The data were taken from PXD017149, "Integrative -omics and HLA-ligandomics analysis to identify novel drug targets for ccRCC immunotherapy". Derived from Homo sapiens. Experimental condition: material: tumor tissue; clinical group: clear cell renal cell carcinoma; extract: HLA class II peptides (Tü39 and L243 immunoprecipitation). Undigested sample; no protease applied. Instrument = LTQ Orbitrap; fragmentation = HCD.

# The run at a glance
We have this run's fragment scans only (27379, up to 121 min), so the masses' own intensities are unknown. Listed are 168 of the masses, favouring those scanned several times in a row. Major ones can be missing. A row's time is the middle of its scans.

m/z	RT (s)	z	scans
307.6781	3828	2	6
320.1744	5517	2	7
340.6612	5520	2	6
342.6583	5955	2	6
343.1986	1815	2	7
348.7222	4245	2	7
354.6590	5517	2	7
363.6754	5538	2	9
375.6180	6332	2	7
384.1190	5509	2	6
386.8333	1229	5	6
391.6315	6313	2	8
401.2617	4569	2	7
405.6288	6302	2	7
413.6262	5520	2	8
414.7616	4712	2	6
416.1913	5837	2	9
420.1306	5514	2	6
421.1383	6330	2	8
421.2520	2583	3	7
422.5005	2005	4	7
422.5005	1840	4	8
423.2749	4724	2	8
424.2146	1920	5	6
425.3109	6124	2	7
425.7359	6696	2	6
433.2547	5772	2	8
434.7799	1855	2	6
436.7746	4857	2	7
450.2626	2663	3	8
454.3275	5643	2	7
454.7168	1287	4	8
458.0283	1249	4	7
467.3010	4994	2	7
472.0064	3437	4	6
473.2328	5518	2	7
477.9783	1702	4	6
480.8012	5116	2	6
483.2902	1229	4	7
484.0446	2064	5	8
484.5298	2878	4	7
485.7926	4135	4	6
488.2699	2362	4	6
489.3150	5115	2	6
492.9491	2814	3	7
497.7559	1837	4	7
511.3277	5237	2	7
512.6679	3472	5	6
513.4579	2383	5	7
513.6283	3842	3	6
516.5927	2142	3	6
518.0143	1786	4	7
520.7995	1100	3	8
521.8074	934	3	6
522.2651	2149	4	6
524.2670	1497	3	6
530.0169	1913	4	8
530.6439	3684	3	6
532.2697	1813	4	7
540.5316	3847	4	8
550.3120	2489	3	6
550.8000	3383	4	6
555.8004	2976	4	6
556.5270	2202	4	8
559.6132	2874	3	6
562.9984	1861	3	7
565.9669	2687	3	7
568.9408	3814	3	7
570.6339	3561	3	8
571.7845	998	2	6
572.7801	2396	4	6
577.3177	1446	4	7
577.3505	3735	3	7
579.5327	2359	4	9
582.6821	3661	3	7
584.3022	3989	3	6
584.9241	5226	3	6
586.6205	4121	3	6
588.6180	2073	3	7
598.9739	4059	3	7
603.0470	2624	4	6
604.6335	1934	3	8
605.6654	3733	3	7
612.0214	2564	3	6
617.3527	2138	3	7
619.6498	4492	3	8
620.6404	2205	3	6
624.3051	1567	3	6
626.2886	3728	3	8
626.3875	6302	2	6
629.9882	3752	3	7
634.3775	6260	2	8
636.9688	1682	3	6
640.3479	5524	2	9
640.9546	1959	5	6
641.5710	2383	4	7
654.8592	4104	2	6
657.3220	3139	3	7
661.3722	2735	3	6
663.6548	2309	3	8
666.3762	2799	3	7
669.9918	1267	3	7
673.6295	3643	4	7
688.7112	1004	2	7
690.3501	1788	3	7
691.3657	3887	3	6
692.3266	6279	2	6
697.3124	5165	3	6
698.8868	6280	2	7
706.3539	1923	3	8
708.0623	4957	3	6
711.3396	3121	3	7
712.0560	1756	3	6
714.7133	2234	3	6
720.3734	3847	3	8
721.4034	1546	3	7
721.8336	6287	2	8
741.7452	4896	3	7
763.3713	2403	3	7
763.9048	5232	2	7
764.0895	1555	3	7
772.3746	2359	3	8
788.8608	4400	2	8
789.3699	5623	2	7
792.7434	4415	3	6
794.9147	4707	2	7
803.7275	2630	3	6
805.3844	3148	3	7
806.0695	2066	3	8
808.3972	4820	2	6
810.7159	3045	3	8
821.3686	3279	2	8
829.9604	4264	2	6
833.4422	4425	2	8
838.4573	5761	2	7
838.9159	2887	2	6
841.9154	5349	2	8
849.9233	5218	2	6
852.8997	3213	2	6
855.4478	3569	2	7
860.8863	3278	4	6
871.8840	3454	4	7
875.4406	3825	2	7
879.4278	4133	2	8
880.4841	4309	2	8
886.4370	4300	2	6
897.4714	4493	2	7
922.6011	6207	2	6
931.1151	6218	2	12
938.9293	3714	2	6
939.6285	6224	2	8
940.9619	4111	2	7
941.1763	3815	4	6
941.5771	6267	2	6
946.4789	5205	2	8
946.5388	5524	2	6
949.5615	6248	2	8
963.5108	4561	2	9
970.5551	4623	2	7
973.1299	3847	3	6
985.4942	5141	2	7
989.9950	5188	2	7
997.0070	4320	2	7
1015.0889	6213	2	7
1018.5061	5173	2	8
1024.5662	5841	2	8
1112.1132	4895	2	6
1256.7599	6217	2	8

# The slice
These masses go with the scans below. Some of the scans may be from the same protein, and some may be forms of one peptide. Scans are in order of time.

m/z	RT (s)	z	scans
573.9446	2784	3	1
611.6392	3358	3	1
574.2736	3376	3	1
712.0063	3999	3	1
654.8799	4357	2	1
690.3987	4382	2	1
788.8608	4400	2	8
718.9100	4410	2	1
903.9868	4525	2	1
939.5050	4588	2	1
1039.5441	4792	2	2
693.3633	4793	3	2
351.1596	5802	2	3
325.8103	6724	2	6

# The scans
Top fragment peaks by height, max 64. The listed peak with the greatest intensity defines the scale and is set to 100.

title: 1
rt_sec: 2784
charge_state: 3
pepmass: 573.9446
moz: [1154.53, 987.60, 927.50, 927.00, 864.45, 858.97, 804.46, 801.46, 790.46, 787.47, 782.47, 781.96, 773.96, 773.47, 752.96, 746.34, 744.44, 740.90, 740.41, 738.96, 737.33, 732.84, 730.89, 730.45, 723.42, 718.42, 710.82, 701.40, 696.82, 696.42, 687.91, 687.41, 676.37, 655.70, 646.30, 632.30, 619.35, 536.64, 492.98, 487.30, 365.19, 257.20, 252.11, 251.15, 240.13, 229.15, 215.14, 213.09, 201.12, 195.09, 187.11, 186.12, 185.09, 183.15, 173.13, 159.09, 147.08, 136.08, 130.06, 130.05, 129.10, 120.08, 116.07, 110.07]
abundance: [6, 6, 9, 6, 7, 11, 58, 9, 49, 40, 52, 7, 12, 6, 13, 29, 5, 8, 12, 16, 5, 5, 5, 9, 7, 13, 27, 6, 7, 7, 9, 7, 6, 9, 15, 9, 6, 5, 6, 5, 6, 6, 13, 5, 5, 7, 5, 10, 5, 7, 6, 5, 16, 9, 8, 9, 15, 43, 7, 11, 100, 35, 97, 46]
Candidate peptides:
  KKGDTFSCMVGHEALP (highly likely)
Source protein: Immunoglobulin heavy constant alpha 1 (IGHA1, P01876)
Fragment annotation:
116.07: y1
229.15: y2
257.20: b2
129.10: b2²⁺
1154.53: b11
646.30: b12²⁺
710.82: b13²⁺
746.34: b14²⁺
737.33: b14-H2O²⁺
110.07: imm(H)
120.08: imm(F)

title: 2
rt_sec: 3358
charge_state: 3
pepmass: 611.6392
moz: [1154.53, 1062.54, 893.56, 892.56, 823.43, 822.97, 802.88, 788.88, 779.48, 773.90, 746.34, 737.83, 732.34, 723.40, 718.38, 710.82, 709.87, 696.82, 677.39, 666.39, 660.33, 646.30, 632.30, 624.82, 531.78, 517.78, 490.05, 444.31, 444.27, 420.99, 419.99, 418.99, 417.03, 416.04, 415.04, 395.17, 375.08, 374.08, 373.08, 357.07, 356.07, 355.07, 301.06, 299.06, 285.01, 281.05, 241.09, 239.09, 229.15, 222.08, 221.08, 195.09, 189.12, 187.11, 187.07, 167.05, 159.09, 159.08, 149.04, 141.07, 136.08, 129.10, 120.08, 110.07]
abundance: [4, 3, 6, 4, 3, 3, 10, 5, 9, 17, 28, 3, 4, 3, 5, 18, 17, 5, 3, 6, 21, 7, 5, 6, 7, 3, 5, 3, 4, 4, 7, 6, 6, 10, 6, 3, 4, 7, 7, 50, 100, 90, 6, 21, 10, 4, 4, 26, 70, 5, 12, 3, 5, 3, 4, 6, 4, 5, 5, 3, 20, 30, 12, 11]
Compared with scan 1, this peptide measures about 113.08 Da heavier. The peaks in common include scan 1's b2²⁺, b11, b12²⁺, b13²⁺ and b14²⁺. Shifted by that mass: that scan's y1 to 229.15 (y2 here).
Candidate peptides:
  KKGDTFSCMVGHEALPL (highly likely)
Source protein: Immunoglobulin heavy constant alpha 1 (IGHA1, P01876)
Fragment annotation:
229.15: y2
129.10: b2²⁺
1154.53: b11
646.30: b12²⁺
710.82: b13²⁺
746.34: b14²⁺
802.88: b15²⁺
718.38: y7-H2O
660.33: b6-NH3
737.83: b14-NH3²⁺
395.17: int(GHEA)
110.07: imm(H)
120.08: imm(F)

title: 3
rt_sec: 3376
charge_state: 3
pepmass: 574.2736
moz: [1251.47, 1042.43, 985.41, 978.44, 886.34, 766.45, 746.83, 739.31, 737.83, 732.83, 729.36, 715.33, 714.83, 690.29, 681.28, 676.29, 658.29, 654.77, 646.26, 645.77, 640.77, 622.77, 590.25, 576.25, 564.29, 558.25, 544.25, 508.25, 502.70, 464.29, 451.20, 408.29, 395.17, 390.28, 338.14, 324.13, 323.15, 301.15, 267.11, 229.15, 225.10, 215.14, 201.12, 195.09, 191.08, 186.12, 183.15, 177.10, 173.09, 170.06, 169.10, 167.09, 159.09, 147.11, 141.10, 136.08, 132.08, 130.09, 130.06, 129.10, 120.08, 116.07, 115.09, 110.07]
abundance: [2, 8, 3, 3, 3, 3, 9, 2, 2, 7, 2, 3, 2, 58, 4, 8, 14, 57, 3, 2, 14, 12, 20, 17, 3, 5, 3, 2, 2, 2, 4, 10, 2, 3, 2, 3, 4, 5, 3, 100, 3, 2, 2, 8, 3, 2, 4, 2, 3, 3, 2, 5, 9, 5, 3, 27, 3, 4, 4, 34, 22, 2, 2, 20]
Compared with scan 2, the neutral mass is about 112.10 Da lighter. The peaks in common include scan 2's y2. Moved by the same mass, divided by the ion's charge: that scan's b11 to 1042.43 (b10 here), b12²⁺ to 590.25 (b11²⁺ here), b13²⁺ to 654.77 (b12²⁺ here), b14²⁺ to 690.29 (b13²⁺ here), b15²⁺ to 746.83 (b14²⁺ here).
Candidate peptides:
  KGDTFSCM(ox)VGHEALPL (almost certain)
Source protein: Immunoglobulin heavy constant alpha 1 (IGHA1, P01876)
Fragment annotation:
229.15: y2
186.12: b2
301.15: b3
739.31: b7
886.34: b8
985.41: b9
1042.43: b10
590.25: b11²⁺
654.77: b12²⁺
690.29: b13²⁺
746.83: b14²⁺
169.10: b2-NH3
645.77: b12-H2O²⁺
646.26: b12-NH3²⁺
681.28: b13-H2O²⁺
737.83: b14-H2O²⁺
167.09: int(GH-CO)
195.09: int(GH)
267.11: int(HE)
324.13: int(GHE)
338.14: int(HEA)
395.17: int(GHEA)
110.07: imm(H)
120.08: imm(F)

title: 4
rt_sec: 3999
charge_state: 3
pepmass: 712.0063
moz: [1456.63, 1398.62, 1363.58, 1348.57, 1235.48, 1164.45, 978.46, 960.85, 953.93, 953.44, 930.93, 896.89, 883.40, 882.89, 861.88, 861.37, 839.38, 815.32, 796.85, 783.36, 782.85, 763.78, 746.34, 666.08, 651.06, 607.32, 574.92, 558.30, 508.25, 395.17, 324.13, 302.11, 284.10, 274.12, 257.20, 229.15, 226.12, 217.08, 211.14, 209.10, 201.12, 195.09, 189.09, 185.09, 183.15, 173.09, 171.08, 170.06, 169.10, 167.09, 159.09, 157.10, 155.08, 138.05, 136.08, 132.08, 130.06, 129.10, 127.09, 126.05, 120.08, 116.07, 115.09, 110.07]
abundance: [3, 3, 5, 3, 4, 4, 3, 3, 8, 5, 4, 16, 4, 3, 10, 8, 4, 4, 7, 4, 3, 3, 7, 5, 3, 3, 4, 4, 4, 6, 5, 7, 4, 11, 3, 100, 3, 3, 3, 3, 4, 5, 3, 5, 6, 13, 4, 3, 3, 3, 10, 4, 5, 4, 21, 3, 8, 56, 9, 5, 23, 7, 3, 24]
Relative to scan 2, this peptide measures about 301.10 Da heavier. The peaks in common include scan 2's y2. Moved by the same mass, divided by the ion's charge: scan 2's b12²⁺ to 796.85 (b14²⁺ here), b13²⁺ to 861.37 (b15²⁺ here), b14²⁺ to 896.89 (b16²⁺ here), b15²⁺ to 953.44 (b17²⁺ here).
Candidate peptides:
  DWKKGDTFSCMVGHEALPL (highly likely)
Source protein: Immunoglobulin heavy constant alpha 1 (IGHA1, P01876)
Fragment annotation:
229.15: y2
302.11: b2
558.30: b4
978.46: b8
1398.62: b12
796.85: b14²⁺
861.37: b15²⁺
896.89: b16²⁺
953.44: b17²⁺
211.14: y2-H2O
284.10: b2-H2O
274.12: a2
129.10: int(VG-CO)
157.10: int(VG)
167.09: int(GH-CO)
189.09: int(DT-CO)
195.09: int(GH)
217.08: int(DT)
257.20: int(KK)
324.13: int(GHE)
395.17: int(GHEA)
110.07: imm(H)
120.08: imm(F)
159.09: imm(W)
861.88: b15²⁺ iso1

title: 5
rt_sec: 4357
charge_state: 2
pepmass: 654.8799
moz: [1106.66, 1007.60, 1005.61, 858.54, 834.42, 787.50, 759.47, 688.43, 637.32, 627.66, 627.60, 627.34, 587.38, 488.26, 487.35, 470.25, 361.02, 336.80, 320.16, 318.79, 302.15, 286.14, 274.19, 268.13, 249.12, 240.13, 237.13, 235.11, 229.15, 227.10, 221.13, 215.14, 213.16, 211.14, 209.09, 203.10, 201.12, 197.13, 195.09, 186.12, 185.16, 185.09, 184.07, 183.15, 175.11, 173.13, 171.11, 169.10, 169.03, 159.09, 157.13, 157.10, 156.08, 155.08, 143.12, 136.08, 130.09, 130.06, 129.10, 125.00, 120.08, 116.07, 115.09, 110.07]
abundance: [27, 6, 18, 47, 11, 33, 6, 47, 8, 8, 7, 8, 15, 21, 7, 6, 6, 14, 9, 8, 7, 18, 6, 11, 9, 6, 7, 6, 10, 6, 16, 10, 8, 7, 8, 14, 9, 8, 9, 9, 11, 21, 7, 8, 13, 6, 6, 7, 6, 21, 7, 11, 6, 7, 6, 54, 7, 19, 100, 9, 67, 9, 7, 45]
Candidate peptides:
  TTTFAVTSILRV (almost certain)
Source protein: Immunoglobulin heavy constant alpha 1 (IGHA1, P01876)
Fragment annotation:
274.19: y2
587.38: y5
688.43: y6
787.50: y7
858.54: y8
1005.61: y9
1106.66: y10
203.10: b2
185.09: b2-H2O
286.14: b3-H2O
175.11: a2
302.15: int(TFA-H2O)
320.16: int(TFA)
120.08: imm(F)

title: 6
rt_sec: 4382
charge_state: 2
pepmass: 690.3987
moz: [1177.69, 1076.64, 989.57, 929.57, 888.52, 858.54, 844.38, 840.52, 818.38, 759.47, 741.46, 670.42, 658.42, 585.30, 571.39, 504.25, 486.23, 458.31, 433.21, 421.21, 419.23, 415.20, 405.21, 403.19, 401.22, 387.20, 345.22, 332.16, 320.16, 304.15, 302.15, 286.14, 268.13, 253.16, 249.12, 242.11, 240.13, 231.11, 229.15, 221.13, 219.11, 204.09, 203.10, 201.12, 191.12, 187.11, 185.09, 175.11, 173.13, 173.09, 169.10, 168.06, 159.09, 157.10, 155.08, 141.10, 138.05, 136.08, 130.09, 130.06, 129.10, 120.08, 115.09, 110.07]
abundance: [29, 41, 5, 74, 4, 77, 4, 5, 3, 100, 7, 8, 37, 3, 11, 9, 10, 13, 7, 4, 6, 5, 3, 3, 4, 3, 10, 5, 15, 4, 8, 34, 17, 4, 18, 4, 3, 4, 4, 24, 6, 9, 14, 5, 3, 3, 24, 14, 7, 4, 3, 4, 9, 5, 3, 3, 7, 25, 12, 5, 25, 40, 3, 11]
Relative to scan 5, this peptide measures about 71.04 Da heavier. The peaks in common include that scan's b2. Shifted by that mass: scan 5's y2 to 345.22 (y3 here), y5 to 658.42 (y6 here), y6 to 759.47 (y7 here), y7 to 858.54 (y8 here), y8 to 929.57 (y9 here).
Candidate peptides:
  TTTFAVTSILRVA (almost certain)
Source protein: Immunoglobulin heavy constant alpha 1 (IGHA1, P01876)
Fragment annotation:
345.22: y3
458.31: y4
571.39: y5
658.42: y6
759.47: y7
858.54: y8
929.57: y9
1076.64: y10
1177.69: y11
203.10: b2
304.15: b3
741.46: y7-H2O
840.52: y8-H2O
185.09: b2-H2O
286.14: b3-H2O
433.21: b4-H2O
504.25: b5-H2O
175.11: a2
173.13: int(VT-CO)
191.12: int(FA-CO)
201.12: int(VT)
219.11: int(FA)
221.13: int(TF-CO)
231.11: int(TF-H2O)
249.12: int(TF)
302.15: int(TFA-H2O)
320.16: int(TFA)
419.23: int(TFAV)
421.21: int(TTFA)
120.08: imm(F)

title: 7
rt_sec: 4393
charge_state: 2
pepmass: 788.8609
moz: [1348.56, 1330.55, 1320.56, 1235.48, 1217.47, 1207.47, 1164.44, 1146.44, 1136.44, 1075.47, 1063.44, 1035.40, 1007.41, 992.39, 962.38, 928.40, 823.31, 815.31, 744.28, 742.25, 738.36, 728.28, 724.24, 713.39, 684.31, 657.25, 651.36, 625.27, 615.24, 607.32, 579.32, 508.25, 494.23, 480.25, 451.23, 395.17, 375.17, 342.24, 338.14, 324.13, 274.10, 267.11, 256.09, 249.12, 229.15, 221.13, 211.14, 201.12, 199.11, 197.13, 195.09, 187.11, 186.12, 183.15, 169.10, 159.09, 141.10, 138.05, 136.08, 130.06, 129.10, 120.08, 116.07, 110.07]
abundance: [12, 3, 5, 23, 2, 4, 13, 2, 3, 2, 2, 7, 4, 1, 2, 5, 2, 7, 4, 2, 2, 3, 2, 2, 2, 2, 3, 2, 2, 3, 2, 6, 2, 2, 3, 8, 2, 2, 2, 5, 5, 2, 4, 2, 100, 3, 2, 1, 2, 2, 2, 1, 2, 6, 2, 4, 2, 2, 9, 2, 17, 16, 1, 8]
Candidate peptides:
  GDTFSCMVGHEALPL (highly likely)
Source protein: Immunoglobulin heavy constant alpha 1 (IGHA1, P01876)
Fragment annotation:
229.15: y2
342.24: y3
274.10: b3
742.25: b7
1035.40: b10
1164.44: b11
1235.48: b12
1348.56: b13
211.14: y2-H2O
256.09: b3-H2O
724.24: b7-H2O
823.31: b8-H2O
1146.44: b11-H2O
1217.47: b12-H2O
1330.55: b13-H2O
1007.41: a10
1136.44: a11
1320.56: a13
195.09: int(GH)
221.13: int(TF-CO)
249.12: int(TF)
267.11: int(HE)
324.13: int(GHE)
338.14: int(HEA)
395.17: int(GHEA)
451.23: int(HEAL)
110.07: imm(H)
120.08: imm(F)

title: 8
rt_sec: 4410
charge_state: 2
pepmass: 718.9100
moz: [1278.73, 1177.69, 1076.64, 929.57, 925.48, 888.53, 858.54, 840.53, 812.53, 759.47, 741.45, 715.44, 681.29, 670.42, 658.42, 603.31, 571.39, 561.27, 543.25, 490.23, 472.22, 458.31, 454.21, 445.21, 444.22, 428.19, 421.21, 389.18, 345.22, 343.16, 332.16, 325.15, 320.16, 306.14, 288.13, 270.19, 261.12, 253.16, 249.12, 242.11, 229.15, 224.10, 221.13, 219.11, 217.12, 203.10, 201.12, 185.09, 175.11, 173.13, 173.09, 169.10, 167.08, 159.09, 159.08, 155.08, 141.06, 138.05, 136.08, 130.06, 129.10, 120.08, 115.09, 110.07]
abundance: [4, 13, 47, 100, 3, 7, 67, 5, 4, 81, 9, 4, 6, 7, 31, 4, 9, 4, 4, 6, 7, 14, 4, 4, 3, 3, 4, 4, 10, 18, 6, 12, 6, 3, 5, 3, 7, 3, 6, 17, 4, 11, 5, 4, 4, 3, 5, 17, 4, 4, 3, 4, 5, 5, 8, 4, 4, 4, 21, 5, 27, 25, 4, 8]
Relative to scan 6, the neutral mass is about 57.02 Da heavier. Recurring here: scan 6's y4, y5, y6, y7, y8, y9, y10 and y11.
Candidate peptides:
  GTTTFAVTSILRVA (almost certain)
Source protein: Immunoglobulin heavy constant alpha 1 (IGHA1, P01876)
Fragment annotation:
345.22: y3
458.31: y4
571.39: y5
658.42: y6
759.47: y7
858.54: y8
929.57: y9
1076.64: y10
1177.69: y11
1278.73: y12
159.08: b2
741.45: y7-H2O
840.53: y8-H2O
141.06: b2-H2O
242.11: b3-H2O
343.16: b4-H2O
490.23: b5-H2O
561.27: b6-H2O
173.13: int(VT-CO)
175.11: int(TT-CO)
185.09: int(TT-H2O)
201.12: int(VT)
203.10: int(TT)
219.11: int(FA)
221.13: int(TF-CO)
249.12: int(TF)
270.19: int(LR)
320.16: int(TFA)
421.21: int(TTFA)
120.08: imm(F)

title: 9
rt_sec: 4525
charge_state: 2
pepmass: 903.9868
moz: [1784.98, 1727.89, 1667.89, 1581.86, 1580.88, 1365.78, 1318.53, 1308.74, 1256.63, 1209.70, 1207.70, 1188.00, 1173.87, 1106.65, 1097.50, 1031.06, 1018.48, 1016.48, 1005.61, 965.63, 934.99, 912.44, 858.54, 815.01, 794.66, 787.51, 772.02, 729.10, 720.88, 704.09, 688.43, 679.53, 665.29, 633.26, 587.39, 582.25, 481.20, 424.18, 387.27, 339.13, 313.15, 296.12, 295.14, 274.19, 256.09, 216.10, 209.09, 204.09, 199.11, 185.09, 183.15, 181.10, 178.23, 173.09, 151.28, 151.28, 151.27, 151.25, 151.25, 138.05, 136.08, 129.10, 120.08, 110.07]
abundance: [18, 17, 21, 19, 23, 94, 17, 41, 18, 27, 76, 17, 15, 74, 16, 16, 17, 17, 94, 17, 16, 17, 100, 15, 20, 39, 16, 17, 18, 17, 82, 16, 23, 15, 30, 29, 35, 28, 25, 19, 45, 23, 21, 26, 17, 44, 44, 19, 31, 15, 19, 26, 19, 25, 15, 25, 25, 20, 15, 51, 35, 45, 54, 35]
Compared with scan 5, this peptide measures about 498.21 Da heavier. Recurring here: scan 5's y2, y5, y6, y7, y8, y9 and y10.
Candidate peptides:
  EPSQGTTTFAVTSILRV (almost certain)
Source protein: Immunoglobulin heavy constant alpha 1 (IGHA1, P01876)
Fragment annotation:
274.19: y2
387.27: y3
587.39: y5
688.43: y6
787.51: y7
858.54: y8
1005.61: y9
1106.65: y10
1207.70: y11
1308.74: y12
1365.78: y13
209.09: b2-H2O
296.12: b3-H2O
424.18: b4-H2O
481.20: b5-H2O
582.25: b6-H2O
199.11: a2
185.09: int(PS)
216.10: int(SQ)
313.15: int(PSQ)
120.08: imm(F)

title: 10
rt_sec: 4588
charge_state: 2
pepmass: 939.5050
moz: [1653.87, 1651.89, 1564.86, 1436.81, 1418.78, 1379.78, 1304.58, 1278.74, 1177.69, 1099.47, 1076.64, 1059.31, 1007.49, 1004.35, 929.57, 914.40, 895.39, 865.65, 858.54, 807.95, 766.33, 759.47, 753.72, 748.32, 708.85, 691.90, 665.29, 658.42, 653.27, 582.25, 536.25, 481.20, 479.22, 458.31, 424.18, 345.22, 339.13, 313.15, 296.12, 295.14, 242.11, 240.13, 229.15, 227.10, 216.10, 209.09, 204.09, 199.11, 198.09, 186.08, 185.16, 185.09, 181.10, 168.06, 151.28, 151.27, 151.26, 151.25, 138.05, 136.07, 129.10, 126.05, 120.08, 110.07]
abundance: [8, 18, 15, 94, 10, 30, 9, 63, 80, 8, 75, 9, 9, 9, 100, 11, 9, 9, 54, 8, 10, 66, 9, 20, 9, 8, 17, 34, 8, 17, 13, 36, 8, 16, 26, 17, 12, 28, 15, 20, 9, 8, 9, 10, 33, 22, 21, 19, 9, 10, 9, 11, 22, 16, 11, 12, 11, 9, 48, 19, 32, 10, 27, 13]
Compared with scan 9, the neutral mass is about 71.04 Da heavier. Moved by the same mass: that scan's y2 to 345.22 (y3 here), y3 to 458.31 (y4 here), y5 to 658.42 (y6 here), y6 to 759.47 (y7 here), y7 to 858.54 (y8 here).
Candidate peptides:
  EPSQGTTTFAVTSILRVA (almost certain)
Source protein: Immunoglobulin heavy constant alpha 1 (IGHA1, P01876)
Fragment annotation:
345.22: y3
458.31: y4
658.42: y6
759.47: y7
858.54: y8
929.57: y9
1076.64: y10
1177.69: y11
1278.74: y12
1379.78: y13
1436.81: y14
1564.86: y15
1651.89: y16
227.10: b2
209.09: b2-H2O
296.12: b3-H2O
424.18: b4-H2O
481.20: b5-H2O
582.25: b6-H2O
199.11: a2
185.09: int(PS)
198.09: int(SQ-H2O)
216.10: int(SQ)
295.14: int(PSQ-H2O)
313.15: int(PSQ)
120.08: imm(F)

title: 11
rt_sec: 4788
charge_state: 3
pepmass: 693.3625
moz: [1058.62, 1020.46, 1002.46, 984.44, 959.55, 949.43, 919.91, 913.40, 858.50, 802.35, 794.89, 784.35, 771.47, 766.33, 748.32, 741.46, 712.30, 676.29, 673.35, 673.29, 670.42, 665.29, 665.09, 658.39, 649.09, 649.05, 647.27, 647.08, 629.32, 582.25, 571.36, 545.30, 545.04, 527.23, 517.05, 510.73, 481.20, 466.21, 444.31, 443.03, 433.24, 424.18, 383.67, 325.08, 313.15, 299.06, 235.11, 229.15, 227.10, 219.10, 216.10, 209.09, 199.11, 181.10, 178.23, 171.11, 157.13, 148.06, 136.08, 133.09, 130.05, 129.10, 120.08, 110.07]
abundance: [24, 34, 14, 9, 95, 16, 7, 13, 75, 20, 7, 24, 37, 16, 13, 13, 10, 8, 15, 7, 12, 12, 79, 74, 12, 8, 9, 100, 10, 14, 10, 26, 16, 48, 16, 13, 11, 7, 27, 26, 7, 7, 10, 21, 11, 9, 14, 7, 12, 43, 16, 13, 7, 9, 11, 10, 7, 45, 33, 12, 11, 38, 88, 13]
Against scan 10, the neutral mass is about 200.07 Da heavier. Recurring here: that scan's b2. Shifted by that mass: scan 10's y3 to 545.30 (y5 here), y4 to 658.39 (y6 here), y6 to 858.50 (y8 here), y7 to 959.55 (y9 here), y8 to 1058.62 (y10 here).
Candidate peptides:
  EPSQGTTTFAVTSILRVAAE (almost certain)
Source protein: Immunoglobulin heavy constant alpha 1 (IGHA1, P01876)
Fragment annotation:
148.06: y1
219.10: y2
545.30: y5
658.39: y6
771.47: y7
858.50: y8
959.55: y9
1058.62: y10
227.10: b2
802.35: b8
949.43: b9
1020.46: b10
130.05: y1-H2O
209.09: b2-H2O
424.18: b4-H2O
481.20: b5-H2O
582.25: b6-H2O
784.35: b8-H2O
1002.46: b10-H2O
199.11: a2
171.11: int(AV)
216.10: int(SQ)
313.15: int(PSQ)
120.08: imm(F)

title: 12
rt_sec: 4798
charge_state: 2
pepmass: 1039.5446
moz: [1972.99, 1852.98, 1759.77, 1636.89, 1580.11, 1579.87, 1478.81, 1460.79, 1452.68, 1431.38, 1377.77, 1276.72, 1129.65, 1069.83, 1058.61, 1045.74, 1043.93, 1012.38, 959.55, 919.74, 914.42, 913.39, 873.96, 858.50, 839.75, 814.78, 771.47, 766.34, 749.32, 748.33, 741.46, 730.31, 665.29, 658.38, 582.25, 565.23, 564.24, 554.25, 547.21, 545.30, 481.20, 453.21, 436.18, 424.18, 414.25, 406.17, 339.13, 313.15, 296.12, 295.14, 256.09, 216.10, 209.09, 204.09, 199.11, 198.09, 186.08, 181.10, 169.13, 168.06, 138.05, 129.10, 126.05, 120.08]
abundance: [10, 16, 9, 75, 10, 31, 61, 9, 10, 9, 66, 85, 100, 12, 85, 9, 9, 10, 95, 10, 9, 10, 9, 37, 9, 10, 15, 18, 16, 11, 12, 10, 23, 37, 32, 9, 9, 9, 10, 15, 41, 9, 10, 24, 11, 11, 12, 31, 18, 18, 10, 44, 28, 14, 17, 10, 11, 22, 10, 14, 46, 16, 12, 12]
The same neutral mass as scan 11, in a different charge state and at about the same time. The peaks in common include that scan's y5, y6, y7, y8, y9 and y10.
Candidate peptides:
  EPSQGTTTFAVTSILRVAAE (almost certain)
Source protein: Immunoglobulin heavy constant alpha 1 (IGHA1, P01876)
Fragment annotation:
545.30: y5
658.38: y6
771.47: y7
858.50: y8
959.55: y9
1058.61: y10
1129.65: y11
1276.72: y12
1377.77: y13
1478.81: y14
1579.87: y15
1636.89: y16
209.09: b2-H2O
296.12: b3-H2O
424.18: b4-H2O
481.20: b5-H2O
582.25: b6-H2O
199.11: a2
198.09: int(SQ-H2O)
216.10: int(SQ)
295.14: int(PSQ-H2O)
313.15: int(PSQ)
120.08: imm(F)

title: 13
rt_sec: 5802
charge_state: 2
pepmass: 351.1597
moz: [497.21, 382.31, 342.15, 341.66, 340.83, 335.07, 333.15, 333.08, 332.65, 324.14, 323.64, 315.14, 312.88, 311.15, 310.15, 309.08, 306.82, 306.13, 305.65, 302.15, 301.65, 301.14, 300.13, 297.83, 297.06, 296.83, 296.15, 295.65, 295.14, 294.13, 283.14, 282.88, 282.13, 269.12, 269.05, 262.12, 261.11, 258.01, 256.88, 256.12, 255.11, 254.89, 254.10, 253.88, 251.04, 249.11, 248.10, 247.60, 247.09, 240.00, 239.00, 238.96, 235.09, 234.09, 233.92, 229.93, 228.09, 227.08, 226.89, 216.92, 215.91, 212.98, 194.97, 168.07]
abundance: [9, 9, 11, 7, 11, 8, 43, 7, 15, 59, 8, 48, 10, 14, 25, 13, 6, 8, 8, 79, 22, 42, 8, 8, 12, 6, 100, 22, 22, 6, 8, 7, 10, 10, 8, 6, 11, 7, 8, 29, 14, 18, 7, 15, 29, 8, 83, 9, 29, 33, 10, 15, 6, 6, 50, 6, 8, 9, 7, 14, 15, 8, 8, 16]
Candidate peptides: not identified

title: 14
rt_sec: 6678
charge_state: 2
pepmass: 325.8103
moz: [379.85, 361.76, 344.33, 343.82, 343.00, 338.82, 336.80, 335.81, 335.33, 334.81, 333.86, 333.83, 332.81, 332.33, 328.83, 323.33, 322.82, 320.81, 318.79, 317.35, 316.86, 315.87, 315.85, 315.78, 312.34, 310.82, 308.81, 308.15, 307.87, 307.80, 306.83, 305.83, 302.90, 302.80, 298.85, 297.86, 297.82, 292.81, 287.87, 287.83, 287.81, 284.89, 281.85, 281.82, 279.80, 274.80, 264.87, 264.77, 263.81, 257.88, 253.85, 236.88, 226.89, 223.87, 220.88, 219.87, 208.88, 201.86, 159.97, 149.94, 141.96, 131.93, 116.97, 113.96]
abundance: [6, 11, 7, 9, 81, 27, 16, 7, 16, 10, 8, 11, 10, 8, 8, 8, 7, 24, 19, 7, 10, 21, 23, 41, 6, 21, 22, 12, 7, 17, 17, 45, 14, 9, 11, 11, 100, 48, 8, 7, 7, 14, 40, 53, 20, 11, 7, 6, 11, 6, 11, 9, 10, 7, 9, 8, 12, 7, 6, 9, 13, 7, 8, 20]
Candidate peptides: unknown

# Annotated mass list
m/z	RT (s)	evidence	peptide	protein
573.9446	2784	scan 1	KKGDTFSCMVGHEALP	IGHA1
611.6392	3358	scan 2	KKGDTFSCMVGHEALPL	IGHA1
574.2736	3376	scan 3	KGDTFSCM(ox)VGHEALPL	IGHA1
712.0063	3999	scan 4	DWKKGDTFSCMVGHEALPL	IGHA1
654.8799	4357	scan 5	TTTFAVTSILRV	IGHA1
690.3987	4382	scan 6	TTTFAVTSILRVA	IGHA1
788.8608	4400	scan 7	GDTFSCMVGHEALPL	IGHA1
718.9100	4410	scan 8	GTTTFAVTSILRVA	IGHA1
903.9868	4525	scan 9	EPSQGTTTFAVTSILRV	IGHA1
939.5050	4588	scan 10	EPSQGTTTFAVTSILRVA	IGHA1
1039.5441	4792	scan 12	EPSQGTTTFAVTSILRVAAE	IGHA1
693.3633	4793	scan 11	EPSQGTTTFAVTSILRVAAE	IGHA1
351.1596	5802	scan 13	not assigned	-
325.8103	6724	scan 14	not assigned	-

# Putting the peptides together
- Scans 1, 2, 3, 4, 5, 6, 7, 8, 9, 10, 11 and 12: 11 peptides of Immunoglobulin heavy constant alpha 1 (IGHA1, P01876). These scans cover residues 284-322 of its 398 residues.